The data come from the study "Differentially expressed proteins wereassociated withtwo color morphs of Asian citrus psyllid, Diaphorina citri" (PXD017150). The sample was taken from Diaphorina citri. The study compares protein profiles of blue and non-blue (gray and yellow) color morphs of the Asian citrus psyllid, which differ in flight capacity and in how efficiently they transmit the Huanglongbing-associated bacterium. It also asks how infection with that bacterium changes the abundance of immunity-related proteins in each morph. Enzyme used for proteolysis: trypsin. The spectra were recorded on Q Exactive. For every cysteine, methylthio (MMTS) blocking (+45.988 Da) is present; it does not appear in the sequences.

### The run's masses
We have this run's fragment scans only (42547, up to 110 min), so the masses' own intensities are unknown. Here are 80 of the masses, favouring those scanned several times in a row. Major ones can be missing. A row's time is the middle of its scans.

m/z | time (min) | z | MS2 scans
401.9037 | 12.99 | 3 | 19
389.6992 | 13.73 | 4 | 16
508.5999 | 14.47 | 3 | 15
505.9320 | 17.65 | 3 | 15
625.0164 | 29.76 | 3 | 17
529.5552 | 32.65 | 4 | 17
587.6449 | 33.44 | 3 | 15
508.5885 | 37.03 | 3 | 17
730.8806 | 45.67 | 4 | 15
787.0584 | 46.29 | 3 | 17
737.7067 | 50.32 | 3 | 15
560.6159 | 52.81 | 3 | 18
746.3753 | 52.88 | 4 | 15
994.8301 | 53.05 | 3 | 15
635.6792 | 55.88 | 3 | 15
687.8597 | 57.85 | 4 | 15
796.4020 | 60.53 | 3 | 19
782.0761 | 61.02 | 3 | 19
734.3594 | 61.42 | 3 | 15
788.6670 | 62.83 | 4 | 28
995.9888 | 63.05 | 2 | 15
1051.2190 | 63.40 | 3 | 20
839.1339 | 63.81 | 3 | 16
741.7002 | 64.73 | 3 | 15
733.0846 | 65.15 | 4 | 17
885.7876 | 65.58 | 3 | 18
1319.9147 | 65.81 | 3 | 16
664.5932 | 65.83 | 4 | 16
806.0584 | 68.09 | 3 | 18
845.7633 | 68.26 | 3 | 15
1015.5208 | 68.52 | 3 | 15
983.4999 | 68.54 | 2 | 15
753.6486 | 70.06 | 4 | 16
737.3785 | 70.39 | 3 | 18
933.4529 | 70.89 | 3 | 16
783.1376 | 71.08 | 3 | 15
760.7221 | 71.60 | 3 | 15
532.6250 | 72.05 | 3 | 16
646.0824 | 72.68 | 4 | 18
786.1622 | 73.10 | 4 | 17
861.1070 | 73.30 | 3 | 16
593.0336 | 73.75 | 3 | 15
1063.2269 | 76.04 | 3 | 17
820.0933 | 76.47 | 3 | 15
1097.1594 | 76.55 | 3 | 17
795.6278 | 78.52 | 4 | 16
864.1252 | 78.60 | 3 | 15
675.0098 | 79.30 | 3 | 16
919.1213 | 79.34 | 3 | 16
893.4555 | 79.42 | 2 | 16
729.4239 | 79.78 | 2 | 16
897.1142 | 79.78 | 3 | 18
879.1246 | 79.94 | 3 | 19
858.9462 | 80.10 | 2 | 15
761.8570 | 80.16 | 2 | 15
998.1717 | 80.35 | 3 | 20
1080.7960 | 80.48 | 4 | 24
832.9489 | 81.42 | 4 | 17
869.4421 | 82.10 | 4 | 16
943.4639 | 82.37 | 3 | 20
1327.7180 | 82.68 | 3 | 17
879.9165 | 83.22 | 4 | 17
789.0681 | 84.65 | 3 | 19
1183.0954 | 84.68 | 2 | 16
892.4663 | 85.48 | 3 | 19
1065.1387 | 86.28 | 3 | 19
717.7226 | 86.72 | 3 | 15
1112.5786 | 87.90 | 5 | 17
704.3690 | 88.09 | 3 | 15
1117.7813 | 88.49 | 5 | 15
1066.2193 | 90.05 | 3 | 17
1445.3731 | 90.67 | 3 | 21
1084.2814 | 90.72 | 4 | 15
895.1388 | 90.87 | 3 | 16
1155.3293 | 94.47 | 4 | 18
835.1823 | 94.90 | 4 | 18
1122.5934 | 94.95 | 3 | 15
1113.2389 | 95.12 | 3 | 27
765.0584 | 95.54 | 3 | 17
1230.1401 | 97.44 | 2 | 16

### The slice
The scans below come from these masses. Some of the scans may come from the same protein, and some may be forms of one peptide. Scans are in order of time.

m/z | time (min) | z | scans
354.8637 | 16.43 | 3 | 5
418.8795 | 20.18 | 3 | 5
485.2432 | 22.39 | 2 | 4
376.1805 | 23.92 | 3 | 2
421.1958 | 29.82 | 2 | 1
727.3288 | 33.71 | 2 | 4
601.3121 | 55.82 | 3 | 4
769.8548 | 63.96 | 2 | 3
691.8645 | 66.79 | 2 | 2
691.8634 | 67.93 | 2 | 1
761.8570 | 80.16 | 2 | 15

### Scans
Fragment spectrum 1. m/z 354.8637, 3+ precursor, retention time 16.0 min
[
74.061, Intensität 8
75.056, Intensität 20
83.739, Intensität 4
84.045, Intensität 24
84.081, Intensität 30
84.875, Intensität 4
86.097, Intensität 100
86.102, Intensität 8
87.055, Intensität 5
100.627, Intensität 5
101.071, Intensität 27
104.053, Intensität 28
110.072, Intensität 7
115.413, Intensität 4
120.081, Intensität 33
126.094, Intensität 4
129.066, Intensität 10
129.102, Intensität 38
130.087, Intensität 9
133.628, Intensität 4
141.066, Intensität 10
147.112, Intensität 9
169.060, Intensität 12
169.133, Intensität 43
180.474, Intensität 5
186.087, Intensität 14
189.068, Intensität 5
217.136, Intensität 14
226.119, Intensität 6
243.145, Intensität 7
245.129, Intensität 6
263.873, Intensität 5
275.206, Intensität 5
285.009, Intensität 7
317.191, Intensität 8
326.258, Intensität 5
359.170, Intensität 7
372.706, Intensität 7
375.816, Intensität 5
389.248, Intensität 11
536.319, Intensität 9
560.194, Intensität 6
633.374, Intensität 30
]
First choice: LMGQPFNKK
Match probability: 99%
Not ruled out: n/a
Assigned peaks: 86.10 -> imm. L/I, 129.10 -> y1-H2O, 120.08 -> imm. F, 84.08 -> imm. K-NH3, 633.37 -> y5, 104.05 -> imm. M, 101.07 -> imm. Q, 84.05 -> imm. Q-NH3, 217.14 -> a2, 186.09 -> int(GQ), 389.25 -> y3, 536.32 -> y4, 130.09 -> y1-NH3, 147.11 -> y1, 74.06 -> y1++, 317.19 -> y5++, 359.17 -> int(PFN), 243.15 -> int(NK), 372.71 -> y6-NH3++, 245.13 -> b2, 226.12 -> int(QP), 87.06 -> imm. N, 275.21 -> y2, 189.07 -> int(MG)

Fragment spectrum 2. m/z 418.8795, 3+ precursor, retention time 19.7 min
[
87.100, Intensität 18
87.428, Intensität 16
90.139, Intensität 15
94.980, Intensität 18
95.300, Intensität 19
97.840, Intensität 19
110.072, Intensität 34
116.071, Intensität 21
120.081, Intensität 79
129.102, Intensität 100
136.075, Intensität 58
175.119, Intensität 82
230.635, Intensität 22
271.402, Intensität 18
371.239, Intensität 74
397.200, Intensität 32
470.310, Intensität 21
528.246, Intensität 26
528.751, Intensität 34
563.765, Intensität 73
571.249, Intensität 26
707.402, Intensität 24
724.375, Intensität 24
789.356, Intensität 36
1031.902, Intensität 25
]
First choice: KAFDAFDRER
Match probability: 99%
Not ruled out: n/a
Assigned peaks: 175.12 -> y1, 120.08 -> imm. F, 563.77 -> y9++, 528.75 -> y8++ iso1, 397.20 -> y6++, 528.25 -> y8++, 230.64 -> y3++

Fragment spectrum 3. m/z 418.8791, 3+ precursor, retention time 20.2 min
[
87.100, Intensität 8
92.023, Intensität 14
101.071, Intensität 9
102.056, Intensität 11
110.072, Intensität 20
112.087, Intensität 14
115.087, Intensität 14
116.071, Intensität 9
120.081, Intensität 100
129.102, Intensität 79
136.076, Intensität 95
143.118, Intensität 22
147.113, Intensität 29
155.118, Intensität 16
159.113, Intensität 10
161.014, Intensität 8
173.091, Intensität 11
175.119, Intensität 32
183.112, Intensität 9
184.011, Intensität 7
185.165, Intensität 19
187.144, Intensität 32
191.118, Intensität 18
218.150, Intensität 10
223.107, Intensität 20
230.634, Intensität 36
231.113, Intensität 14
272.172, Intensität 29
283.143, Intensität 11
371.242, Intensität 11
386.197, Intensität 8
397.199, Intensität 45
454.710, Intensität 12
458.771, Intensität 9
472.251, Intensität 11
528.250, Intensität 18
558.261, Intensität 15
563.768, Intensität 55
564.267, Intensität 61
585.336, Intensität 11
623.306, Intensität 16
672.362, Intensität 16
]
The same precursor as scan 2. Shared peaks include scan 2's y1, y3++, y6++, y8++ and y9++.
First choice: KAFDAFDRER
Match probability: 99%
Not ruled out: n/a
Assigned peaks: 120.08 -> imm. F, 563.77 -> y9++, 397.20 -> y6++, 230.63 -> y3++, 175.12 -> y1, 223.11 -> b4-NH3++, 528.25 -> y8++, 558.26 -> y4-NH3, 112.09 -> imm. R-NH3, 454.71 -> y7++, 102.06 -> imm. E, 183.11 -> b2-NH3
Further peaks fit a co-eluting peptide: YSLAEPR/2 at m/z 418.22, with 272.17 -> y2, 472.25 -> y4, 564.27 -> b5, 585.34 -> y5, 672.36 -> y6

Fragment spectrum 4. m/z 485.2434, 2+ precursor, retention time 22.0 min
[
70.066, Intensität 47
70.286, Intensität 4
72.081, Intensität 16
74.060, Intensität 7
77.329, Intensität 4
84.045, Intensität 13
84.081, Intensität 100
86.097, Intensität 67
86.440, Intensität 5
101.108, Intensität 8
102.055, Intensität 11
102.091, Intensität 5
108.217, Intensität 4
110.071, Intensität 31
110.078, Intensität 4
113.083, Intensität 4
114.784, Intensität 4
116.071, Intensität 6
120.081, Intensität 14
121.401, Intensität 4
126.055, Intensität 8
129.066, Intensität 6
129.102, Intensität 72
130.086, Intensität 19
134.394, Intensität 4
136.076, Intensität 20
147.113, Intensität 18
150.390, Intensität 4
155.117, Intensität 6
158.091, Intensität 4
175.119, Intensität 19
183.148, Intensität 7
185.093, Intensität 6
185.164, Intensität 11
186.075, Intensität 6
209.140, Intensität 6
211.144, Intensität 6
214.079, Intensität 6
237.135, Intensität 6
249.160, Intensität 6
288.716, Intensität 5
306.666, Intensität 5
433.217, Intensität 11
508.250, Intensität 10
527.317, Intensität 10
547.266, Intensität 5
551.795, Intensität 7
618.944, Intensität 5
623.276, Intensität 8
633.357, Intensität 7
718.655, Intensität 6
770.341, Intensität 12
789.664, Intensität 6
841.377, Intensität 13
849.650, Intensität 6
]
First choice: KAFDAFDR
Match probability: 90%
Not ruled out: n/a
Assigned peaks: 84.08 -> imm. K-NH3, 175.12 -> y1, 120.08 -> imm. F, 841.38 -> y7, 770.34 -> y6, 508.25 -> y4, 101.11 -> a1, 623.28 -> y5, 158.09 -> y1-NH3

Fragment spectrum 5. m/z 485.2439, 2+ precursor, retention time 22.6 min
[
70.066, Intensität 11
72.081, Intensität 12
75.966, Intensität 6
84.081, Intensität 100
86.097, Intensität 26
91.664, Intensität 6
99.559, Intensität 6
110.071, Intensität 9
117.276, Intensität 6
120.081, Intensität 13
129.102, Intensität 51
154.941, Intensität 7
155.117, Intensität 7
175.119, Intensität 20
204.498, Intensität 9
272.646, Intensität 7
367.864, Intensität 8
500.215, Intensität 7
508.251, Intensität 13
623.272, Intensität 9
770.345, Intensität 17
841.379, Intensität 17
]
Same precursor as scan 4. The peaks in common include that scan's y1, y4, y5, y6 and y7.
First choice: KAFDAFDR
Match probability: 99%
Not ruled out: n/a
Assigned peaks: 84.08 -> imm. K-NH3, 175.12 -> y1, 770.35 -> y6, 841.38 -> y7, 120.08 -> imm. F, 508.25 -> y4, 623.27 -> y5

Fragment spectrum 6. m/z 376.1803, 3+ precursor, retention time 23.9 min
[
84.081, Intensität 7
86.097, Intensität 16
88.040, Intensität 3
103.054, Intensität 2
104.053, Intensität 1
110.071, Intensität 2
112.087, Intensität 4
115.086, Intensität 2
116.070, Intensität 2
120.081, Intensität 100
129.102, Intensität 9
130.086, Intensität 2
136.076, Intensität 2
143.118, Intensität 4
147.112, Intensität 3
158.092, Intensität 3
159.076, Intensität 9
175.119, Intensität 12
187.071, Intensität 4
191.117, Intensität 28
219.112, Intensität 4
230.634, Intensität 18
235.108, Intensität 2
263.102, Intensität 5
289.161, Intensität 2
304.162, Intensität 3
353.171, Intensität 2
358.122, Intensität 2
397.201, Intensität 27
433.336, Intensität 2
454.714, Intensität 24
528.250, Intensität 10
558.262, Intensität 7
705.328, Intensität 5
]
Relative to scan 3, the neutral mass is about 128.10 Da lighter. Recurring here: scan 3's y1, y3++, y6++, y7++ and y8++.
First choice: AFDAFDRER
Match probability: 99%
Not ruled out: n/a
Assigned peaks: 120.08 -> imm. F, 191.12 -> a2, 397.20 -> y6++, 454.71 -> y7++, 230.63 -> y3++, 175.12 -> y1, 528.25 -> y8++, 159.08 -> int(DA-CO), 558.26 -> y4-NH3, 263.10 -> int(FD), 705.33 -> y5-NH3, 187.07 -> int(DA), 112.09 -> imm. R-NH3, 219.11 -> b2, 304.16 -> y2, 158.09 -> y1-NH3, 88.04 -> imm. D, 235.11 -> int(FD-CO), 353.17 -> y5-NH3++

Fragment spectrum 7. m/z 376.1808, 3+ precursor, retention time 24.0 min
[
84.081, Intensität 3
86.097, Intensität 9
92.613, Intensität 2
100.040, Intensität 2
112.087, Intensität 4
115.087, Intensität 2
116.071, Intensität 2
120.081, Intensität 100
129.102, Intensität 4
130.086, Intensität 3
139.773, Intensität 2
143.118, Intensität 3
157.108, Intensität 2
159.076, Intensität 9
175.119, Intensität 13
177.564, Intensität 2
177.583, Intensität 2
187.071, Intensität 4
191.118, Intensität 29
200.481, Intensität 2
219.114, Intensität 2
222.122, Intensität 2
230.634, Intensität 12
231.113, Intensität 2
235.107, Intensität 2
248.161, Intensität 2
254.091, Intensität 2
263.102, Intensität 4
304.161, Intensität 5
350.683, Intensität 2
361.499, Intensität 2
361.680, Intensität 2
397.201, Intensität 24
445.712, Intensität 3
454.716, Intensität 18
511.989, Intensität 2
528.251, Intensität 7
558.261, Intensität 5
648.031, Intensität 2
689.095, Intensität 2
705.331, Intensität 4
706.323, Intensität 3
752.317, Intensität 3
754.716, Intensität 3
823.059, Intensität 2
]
The same precursor as scan 6 and at about the same time. Shared peaks include scan 6's b2, y1, y2, y3++, y6++, y7++ and y8++.
First choice: AFDAFDRER
Match probability: 99%
Not ruled out: n/a
Assigned peaks: 120.08 -> imm. F, 191.12 -> a2, 397.20 -> y6++, 454.72 -> y7++, 175.12 -> y1, 230.63 -> y3++, 159.08 -> int(DA-CO), 528.25 -> y8++, 558.26 -> y4-NH3, 304.16 -> y2, 705.33 -> y5-NH3, 187.07 -> int(DA), 112.09 -> imm. R-NH3, 263.10 -> int(FD), 445.71 -> y7-H2O++, 219.11 -> b2, 222.12 -> y3-NH3++, 235.11 -> int(FD-CO), 361.68 -> y5++, 157.11 -> y1-H2O

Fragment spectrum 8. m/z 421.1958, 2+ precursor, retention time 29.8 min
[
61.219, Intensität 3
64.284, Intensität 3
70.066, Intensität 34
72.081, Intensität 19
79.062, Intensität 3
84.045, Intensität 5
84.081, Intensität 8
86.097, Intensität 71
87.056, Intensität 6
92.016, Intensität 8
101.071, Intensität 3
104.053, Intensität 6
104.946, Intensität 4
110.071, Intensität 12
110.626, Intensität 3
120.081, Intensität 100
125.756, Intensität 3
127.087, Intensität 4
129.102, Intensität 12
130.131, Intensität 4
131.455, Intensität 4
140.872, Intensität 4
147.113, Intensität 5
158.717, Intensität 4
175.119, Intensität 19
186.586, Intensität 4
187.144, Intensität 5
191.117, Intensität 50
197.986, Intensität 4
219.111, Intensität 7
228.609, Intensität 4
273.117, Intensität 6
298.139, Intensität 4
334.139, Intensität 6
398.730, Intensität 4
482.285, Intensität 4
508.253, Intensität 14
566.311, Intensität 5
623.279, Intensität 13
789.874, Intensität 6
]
Compared with scan 4, this peptide measures about 128.10 Da lighter. Recurring here: scan 4's y1, y4 and y5.
First choice: AFDAFDR
Match probability: 75%
Not ruled out: n/a
Assigned peaks: 120.08 -> imm. F, 191.12 -> a2, 175.12 -> y1, 508.25 -> y4, 623.28 -> y5, 219.11 -> b2, 273.12 -> y2-NH3, 334.14 -> b3

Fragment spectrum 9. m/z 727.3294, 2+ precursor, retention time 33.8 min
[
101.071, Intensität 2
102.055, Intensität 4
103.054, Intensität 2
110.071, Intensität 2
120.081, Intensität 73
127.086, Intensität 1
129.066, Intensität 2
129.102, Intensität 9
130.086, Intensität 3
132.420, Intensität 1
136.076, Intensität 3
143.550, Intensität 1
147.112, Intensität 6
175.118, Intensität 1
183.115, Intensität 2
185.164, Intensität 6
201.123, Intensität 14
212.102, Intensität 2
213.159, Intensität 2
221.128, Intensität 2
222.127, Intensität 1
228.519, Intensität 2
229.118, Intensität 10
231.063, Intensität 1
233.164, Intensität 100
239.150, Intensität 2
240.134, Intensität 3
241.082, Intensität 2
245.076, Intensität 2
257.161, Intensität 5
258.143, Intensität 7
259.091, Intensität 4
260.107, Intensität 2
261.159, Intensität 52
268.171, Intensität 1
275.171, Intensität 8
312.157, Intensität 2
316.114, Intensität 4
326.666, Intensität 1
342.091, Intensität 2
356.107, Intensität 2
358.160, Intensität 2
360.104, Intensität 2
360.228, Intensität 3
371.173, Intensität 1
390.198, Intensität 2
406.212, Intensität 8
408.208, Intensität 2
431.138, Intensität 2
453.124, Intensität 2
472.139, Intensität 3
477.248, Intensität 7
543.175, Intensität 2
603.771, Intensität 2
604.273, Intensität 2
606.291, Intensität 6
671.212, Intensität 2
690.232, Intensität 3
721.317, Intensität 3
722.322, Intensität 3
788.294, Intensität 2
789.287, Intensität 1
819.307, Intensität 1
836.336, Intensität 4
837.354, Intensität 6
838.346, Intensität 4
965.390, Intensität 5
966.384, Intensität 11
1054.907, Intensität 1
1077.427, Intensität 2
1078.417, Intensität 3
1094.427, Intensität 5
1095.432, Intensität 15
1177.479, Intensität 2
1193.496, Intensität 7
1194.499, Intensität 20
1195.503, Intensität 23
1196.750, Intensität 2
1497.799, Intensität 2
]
First choice: FIVEEDDEAMQK
Match probability: 99%
Not ruled out: n/a
Assigned peaks: 233.16 -> a2, 120.08 -> imm. F, 261.16 -> b2, 201.12 -> int(VE-CO), 229.12 -> int(VE), 129.10 -> y1-H2O, 275.17 -> y2, 406.21 -> y3, 1193.50 -> y10, 258.14 -> y2-NH3, 477.25 -> y4, 606.29 -> y5, 147.11 -> y1, 185.16 -> int(IV-CO), 1094.43 -> y9, 257.16 -> y2-H2O, 965.39 -> y8, 102.06 -> imm. E, 316.11 -> int(DEA), 259.09 -> int(EE), 360.23 -> b3, 130.09 -> y1-NH3, 721.32 -> y6, 101.07 -> imm. Q, 431.14 -> int(DDEA), 241.08 -> int(EE-H2O), 245.08 -> int(ED), 358.16 -> int(VEE), 360.10 -> int(EDD), 342.09 -> int(EDD-H2O), 213.16 -> int(IV), 260.11 -> int(MQ)

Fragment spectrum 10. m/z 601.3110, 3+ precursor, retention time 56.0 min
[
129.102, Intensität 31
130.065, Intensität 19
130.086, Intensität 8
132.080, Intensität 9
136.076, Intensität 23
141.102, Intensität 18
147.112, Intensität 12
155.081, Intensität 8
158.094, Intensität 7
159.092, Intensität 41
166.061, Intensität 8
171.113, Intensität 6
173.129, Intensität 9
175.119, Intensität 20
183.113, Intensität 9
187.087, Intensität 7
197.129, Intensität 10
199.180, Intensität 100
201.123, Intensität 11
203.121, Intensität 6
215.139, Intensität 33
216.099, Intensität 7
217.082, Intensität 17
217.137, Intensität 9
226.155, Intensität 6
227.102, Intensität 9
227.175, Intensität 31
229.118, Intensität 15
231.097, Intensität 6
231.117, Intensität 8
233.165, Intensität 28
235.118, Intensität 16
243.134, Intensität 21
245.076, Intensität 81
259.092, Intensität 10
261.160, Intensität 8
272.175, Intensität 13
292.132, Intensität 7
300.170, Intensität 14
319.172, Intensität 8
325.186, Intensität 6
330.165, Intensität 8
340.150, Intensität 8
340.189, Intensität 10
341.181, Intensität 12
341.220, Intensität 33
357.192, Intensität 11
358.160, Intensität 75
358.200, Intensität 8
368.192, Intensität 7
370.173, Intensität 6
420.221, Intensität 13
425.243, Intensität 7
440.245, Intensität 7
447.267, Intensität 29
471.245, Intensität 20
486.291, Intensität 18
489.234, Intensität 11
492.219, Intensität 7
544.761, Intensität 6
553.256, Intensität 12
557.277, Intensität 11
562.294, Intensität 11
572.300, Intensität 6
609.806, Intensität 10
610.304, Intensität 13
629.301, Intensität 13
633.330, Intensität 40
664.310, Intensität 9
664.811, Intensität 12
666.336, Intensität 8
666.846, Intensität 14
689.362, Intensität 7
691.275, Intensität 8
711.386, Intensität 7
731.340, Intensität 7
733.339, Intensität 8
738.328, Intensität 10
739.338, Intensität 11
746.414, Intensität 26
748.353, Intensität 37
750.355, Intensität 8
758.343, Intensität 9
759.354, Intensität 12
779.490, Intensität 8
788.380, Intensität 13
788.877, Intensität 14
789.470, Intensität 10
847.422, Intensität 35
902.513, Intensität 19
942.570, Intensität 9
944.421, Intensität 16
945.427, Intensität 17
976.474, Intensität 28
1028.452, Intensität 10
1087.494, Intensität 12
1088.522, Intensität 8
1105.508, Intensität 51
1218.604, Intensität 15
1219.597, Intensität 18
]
First choice: ILDELIEEVDADKSGR
Match probability: 99%
Not ruled out: n/a
Assigned peaks: 199.18 -> a2, 358.16 -> int(LDE), 1105.51 -> y10, 633.33 -> y6, 748.35 -> y7, 847.42 -> y8, 227.18 -> b2, 447.27 -> y4, 976.47 -> y9, 175.12 -> y1, 471.25 -> b4, 1218.60 -> y11, 788.88 -> y14++ iso1, 788.38 -> y14++, 610.30 -> y11++ iso1, 1087.49 -> y10-H2O, 553.26 -> y10++, 562.29 -> y5, 609.81 -> y11++, 340.15 -> int(LDE-H2O), 319.17 -> y3, 666.34 -> y12++, 731.34 -> y7-NH3, 158.09 -> y1-NH3

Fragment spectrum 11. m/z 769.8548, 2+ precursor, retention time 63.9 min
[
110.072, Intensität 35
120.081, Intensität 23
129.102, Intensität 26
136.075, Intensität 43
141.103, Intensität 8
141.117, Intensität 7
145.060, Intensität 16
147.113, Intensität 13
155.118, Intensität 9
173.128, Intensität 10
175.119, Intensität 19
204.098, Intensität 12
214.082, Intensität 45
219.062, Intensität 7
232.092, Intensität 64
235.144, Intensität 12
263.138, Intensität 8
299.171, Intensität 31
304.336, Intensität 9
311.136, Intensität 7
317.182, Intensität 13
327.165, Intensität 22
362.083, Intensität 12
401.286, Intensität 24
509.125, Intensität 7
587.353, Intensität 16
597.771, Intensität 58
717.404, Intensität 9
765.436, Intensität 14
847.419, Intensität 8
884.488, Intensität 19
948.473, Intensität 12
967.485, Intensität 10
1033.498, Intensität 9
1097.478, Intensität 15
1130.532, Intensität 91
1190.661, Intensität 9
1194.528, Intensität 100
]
First choice: SGSIPCDM[+15.9949]VADILR
Match probability: 99%
Not ruled out: n/a
Assigned peaks: 1194.53 -> y10, 1130.53 -> y10-CH4SO, 232.09 -> b3, 597.77 -> y10++, 214.08 -> b3-H2O, 401.29 -> y3, 327.17 -> b4-H2O, 884.49 -> y8-CH4SO, 175.12 -> y1, 587.35 -> y5, 145.06 -> b2, 1097.48 -> y9, 204.10 -> a3, 948.47 -> y8, 362.08 -> int(PCD)

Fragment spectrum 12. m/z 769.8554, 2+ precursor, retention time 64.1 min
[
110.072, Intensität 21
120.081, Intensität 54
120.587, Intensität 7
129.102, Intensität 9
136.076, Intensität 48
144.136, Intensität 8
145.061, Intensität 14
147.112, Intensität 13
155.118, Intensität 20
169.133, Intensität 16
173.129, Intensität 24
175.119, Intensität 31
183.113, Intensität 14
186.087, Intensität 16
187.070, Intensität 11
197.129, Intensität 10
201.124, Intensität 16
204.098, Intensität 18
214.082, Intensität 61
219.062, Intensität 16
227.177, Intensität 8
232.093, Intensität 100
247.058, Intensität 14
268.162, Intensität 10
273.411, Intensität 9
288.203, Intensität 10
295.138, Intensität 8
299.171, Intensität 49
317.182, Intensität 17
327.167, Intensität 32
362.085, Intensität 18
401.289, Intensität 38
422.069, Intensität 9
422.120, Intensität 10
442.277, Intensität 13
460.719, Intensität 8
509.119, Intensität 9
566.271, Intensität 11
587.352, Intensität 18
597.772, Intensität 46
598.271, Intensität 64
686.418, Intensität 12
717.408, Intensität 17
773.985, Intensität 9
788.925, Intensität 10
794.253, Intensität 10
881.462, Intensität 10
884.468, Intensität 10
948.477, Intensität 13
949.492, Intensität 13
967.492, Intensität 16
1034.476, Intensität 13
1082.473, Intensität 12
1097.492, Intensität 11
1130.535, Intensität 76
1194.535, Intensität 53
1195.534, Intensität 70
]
The same precursor as scan 11 and at about the same time. Shared peaks include that scan's b3, y1, y3, y5, y8, y9, y10 and y10++.
First choice: SGSIPCDM[+15.9949]VADILR
Match probability: 99%
Not ruled out: n/a
Assigned peaks: 232.09 -> b3, 1130.54 -> y10-CH4SO, 1195.53 -> y10 iso1, 598.27 -> y10++ iso1, 214.08 -> b3-H2O, 1194.54 -> y10, 597.77 -> y10++, 401.29 -> y3, 327.17 -> b4-H2O, 175.12 -> y1, 587.35 -> y5, 362.09 -> int(PCD), 204.10 -> a3, 145.06 -> b2, 948.48 -> y8, 686.42 -> y6, 1097.49 -> y9, 288.20 -> y2, 509.12 -> int(PCDM[+15.9949])

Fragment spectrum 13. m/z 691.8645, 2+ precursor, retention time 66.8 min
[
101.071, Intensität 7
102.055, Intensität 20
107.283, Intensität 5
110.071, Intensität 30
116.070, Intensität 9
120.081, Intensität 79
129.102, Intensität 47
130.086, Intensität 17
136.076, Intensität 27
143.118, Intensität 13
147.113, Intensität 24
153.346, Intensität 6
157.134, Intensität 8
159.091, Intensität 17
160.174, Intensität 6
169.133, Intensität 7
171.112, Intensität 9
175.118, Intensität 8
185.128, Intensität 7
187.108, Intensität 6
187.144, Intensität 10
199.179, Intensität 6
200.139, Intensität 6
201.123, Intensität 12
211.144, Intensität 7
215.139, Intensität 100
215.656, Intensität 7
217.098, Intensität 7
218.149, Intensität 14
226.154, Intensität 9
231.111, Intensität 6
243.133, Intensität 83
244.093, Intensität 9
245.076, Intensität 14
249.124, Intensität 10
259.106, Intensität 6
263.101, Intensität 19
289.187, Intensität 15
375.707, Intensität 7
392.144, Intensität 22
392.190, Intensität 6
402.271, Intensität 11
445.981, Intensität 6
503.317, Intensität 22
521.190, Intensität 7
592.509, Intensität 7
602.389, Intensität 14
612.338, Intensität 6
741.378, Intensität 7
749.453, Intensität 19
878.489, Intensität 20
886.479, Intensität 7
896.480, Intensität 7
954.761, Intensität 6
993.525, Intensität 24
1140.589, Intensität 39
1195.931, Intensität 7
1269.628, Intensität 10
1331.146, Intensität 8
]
First choice: LEFDEFVTLAAK
Match probability: 99%
Not ruled out: n/a
Assigned peaks: 215.14 -> a2, 243.13 -> b2, 120.08 -> imm. F, 129.10 -> y1-H2O, 1140.59 -> y10, 147.11 -> y1, 993.53 -> y9, 503.32 -> y5, 392.14 -> int(EFD), 878.49 -> y8, 102.06 -> imm. E, 749.45 -> y7, 263.10 -> int(FD), 130.09 -> y1-NH3, 289.19 -> y3, 602.39 -> y6, 218.15 -> y2, 245.08 -> int(DE), 201.12 -> y2-NH3, 402.27 -> y4, 1269.63 -> y11, 157.13 -> int(LA-CO), 521.19 -> int(EFDE), 185.13 -> int(LA), 200.14 -> y2-H2O

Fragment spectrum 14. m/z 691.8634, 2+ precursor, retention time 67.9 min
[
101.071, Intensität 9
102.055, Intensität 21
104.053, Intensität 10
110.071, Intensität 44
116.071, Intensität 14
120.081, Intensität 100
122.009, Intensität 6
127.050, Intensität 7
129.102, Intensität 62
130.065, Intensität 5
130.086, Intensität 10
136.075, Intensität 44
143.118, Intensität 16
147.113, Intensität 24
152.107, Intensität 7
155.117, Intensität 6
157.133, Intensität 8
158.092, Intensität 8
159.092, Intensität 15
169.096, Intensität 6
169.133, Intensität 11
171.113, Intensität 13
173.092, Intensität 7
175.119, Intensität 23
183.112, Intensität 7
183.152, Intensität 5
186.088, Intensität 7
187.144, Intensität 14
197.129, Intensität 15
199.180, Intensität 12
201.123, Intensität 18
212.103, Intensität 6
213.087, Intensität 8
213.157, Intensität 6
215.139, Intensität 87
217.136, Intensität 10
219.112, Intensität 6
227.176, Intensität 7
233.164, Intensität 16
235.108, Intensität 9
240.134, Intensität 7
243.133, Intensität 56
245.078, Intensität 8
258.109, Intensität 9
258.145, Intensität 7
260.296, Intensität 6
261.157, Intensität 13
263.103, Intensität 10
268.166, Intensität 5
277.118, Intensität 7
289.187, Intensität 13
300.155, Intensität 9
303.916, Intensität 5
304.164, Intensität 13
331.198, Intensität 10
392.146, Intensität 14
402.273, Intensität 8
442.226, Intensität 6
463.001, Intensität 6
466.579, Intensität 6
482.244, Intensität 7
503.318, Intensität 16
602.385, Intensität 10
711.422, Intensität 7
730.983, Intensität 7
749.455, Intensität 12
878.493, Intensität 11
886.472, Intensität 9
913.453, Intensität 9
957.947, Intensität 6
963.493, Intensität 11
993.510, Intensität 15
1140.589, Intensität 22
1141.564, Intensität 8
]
The same precursor as scan 13. Shared peaks include that scan's y3, y4, y5, y6, y7, y8, y9 and y10.
First choice: LEFDEFVTLAAK
Match probability: 99%
Not ruled out: n/a
Assigned peaks: 120.08 -> imm. F, 215.14 -> a2, 129.10 -> y1-H2O, 243.13 -> b2, 147.11 -> y1, 1140.59 -> y10, 102.06 -> imm. E, 201.12 -> y2-NH3, 503.32 -> y5, 993.51 -> y9, 392.15 -> int(EFD), 289.19 -> y3, 749.46 -> y7, 878.49 -> y8, 602.39 -> y6, 130.09 -> y1-NH3, 402.27 -> y4

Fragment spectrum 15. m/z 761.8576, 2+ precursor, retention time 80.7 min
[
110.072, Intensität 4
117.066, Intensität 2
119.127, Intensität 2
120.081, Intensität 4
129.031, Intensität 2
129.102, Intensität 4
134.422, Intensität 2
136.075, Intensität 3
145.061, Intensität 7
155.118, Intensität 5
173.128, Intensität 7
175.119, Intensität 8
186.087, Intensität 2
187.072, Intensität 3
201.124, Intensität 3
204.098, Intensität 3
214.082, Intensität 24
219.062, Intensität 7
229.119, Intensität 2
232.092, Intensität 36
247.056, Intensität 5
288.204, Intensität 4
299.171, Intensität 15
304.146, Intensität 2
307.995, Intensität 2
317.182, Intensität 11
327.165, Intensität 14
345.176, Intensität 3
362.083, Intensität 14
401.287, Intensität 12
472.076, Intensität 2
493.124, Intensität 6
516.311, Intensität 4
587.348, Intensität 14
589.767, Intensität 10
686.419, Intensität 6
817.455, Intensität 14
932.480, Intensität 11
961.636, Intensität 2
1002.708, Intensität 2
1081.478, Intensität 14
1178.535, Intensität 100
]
Compared with scan 11, the neutral mass is about 15.99 Da lighter. Recurring here: scan 11's b2, b3, y1, y3 and y5. Moved by the same mass, divided by the ion's charge: that scan's y8 to 932.48, y9 to 1081.48, y10 to 1178.54, y10++ to 589.77.
First choice: SGSIPCDMVADILR
Match probability: 99%
Not ruled out: n/a
Assigned peaks: 1178.54 -> y10, 232.09 -> b3, 214.08 -> b3-H2O, 362.08 -> int(PCD), 587.35 -> y5, 817.46 -> y7, 1081.48 -> y9, 327.17 -> b4-H2O, 401.29 -> y3, 317.18 -> a4, 932.48 -> y8, 589.77 -> y10++, 175.12 -> y1, 173.13 -> int(SI-CO), 219.06 -> int(PC-CO), 145.06 -> b2, 686.42 -> y6, 493.12 -> int(PCDM), 247.06 -> int(PC), 516.31 -> y4, 288.20 -> y2, 201.12 -> int(SI), 345.18 -> b4, 187.07 -> int(AD), 204.10 -> a3, 229.12 -> int(DI), 117.07 -> a2

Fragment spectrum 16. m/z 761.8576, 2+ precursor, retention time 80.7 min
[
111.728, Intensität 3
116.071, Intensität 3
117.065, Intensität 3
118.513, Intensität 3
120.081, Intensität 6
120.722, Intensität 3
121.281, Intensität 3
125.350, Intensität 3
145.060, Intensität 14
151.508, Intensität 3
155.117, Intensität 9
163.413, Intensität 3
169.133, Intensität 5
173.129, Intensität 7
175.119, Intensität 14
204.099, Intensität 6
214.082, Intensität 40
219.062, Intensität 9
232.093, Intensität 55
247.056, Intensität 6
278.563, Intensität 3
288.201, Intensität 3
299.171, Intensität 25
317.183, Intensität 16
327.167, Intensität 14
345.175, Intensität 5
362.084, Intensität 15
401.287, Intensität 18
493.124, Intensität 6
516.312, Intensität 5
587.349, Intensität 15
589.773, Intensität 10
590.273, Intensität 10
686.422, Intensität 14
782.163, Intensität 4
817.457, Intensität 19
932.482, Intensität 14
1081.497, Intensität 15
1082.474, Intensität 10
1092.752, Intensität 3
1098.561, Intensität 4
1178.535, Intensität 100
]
The same precursor as scan 15 and at about the same time. Recurring here: scan 15's y3, y4, y5, y6, y7, y8, y10 and y10++.
First choice: SGSIPCDMVADILR
Match probability: 99%
Not ruled out: n/a
Assigned peaks: 1178.54 -> y10, 232.09 -> b3, 214.08 -> b3-H2O, 817.46 -> y7, 401.29 -> y3, 317.18 -> a4, 587.35 -> y5, 362.08 -> int(PCD), 175.12 -> y1, 145.06 -> b2, 327.17 -> b4-H2O, 686.42 -> y6, 932.48 -> y8, 590.27 -> y10++ iso1, 589.77 -> y10++, 219.06 -> int(PC-CO), 204.10 -> a3, 247.06 -> int(PC), 493.12 -> int(PCDM), 345.18 -> b4, 516.31 -> y4, 288.20 -> y2, 117.07 -> a2

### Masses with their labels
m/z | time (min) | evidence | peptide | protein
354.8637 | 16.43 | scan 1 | LMGQPFNKK | Troponin C-like (A0A3Q0J911)
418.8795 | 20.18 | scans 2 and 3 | KAFDAFDRER | Troponin C-like (A0A3Q0J911)
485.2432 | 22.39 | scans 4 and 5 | KAFDAFDR | Troponin C-like (A0A3Q0J911)
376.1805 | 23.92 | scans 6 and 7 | AFDAFDRER | Troponin C-like (A0A3Q0J911)
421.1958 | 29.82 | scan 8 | AFDAFDR (uncertain) | Troponin C-like (A0A3Q0J911), if the peptide is right
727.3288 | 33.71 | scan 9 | FIVEEDDEAMQK | Troponin C-like (A0A3Q0J911)
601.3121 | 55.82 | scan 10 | ILDELIEEVDADKSGR | Troponin C-like (A0A3Q0J911)
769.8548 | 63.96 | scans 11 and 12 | SGSIPCDM[+15.9949]VADILR | Troponin C-like (A0A3Q0J911)
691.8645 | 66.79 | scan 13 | LEFDEFVTLAAK | Troponin C-like (A0A3Q0J911)
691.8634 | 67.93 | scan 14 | LEFDEFVTLAAK | Troponin C-like (A0A3Q0J911)
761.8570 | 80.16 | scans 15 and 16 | SGSIPCDMVADILR | Troponin C-like (A0A3Q0J911)

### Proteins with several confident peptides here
- Scans 1, 2, 3, 4, 5, 6, 7, 9, 10, 11, 12, 13, 14, 15 and 16: 8 peptides of Troponin C-like (LOC103516874, A0A3Q0J911). These scans cover residues 44-116 of its 181 residues. Scan 8 may belong here too.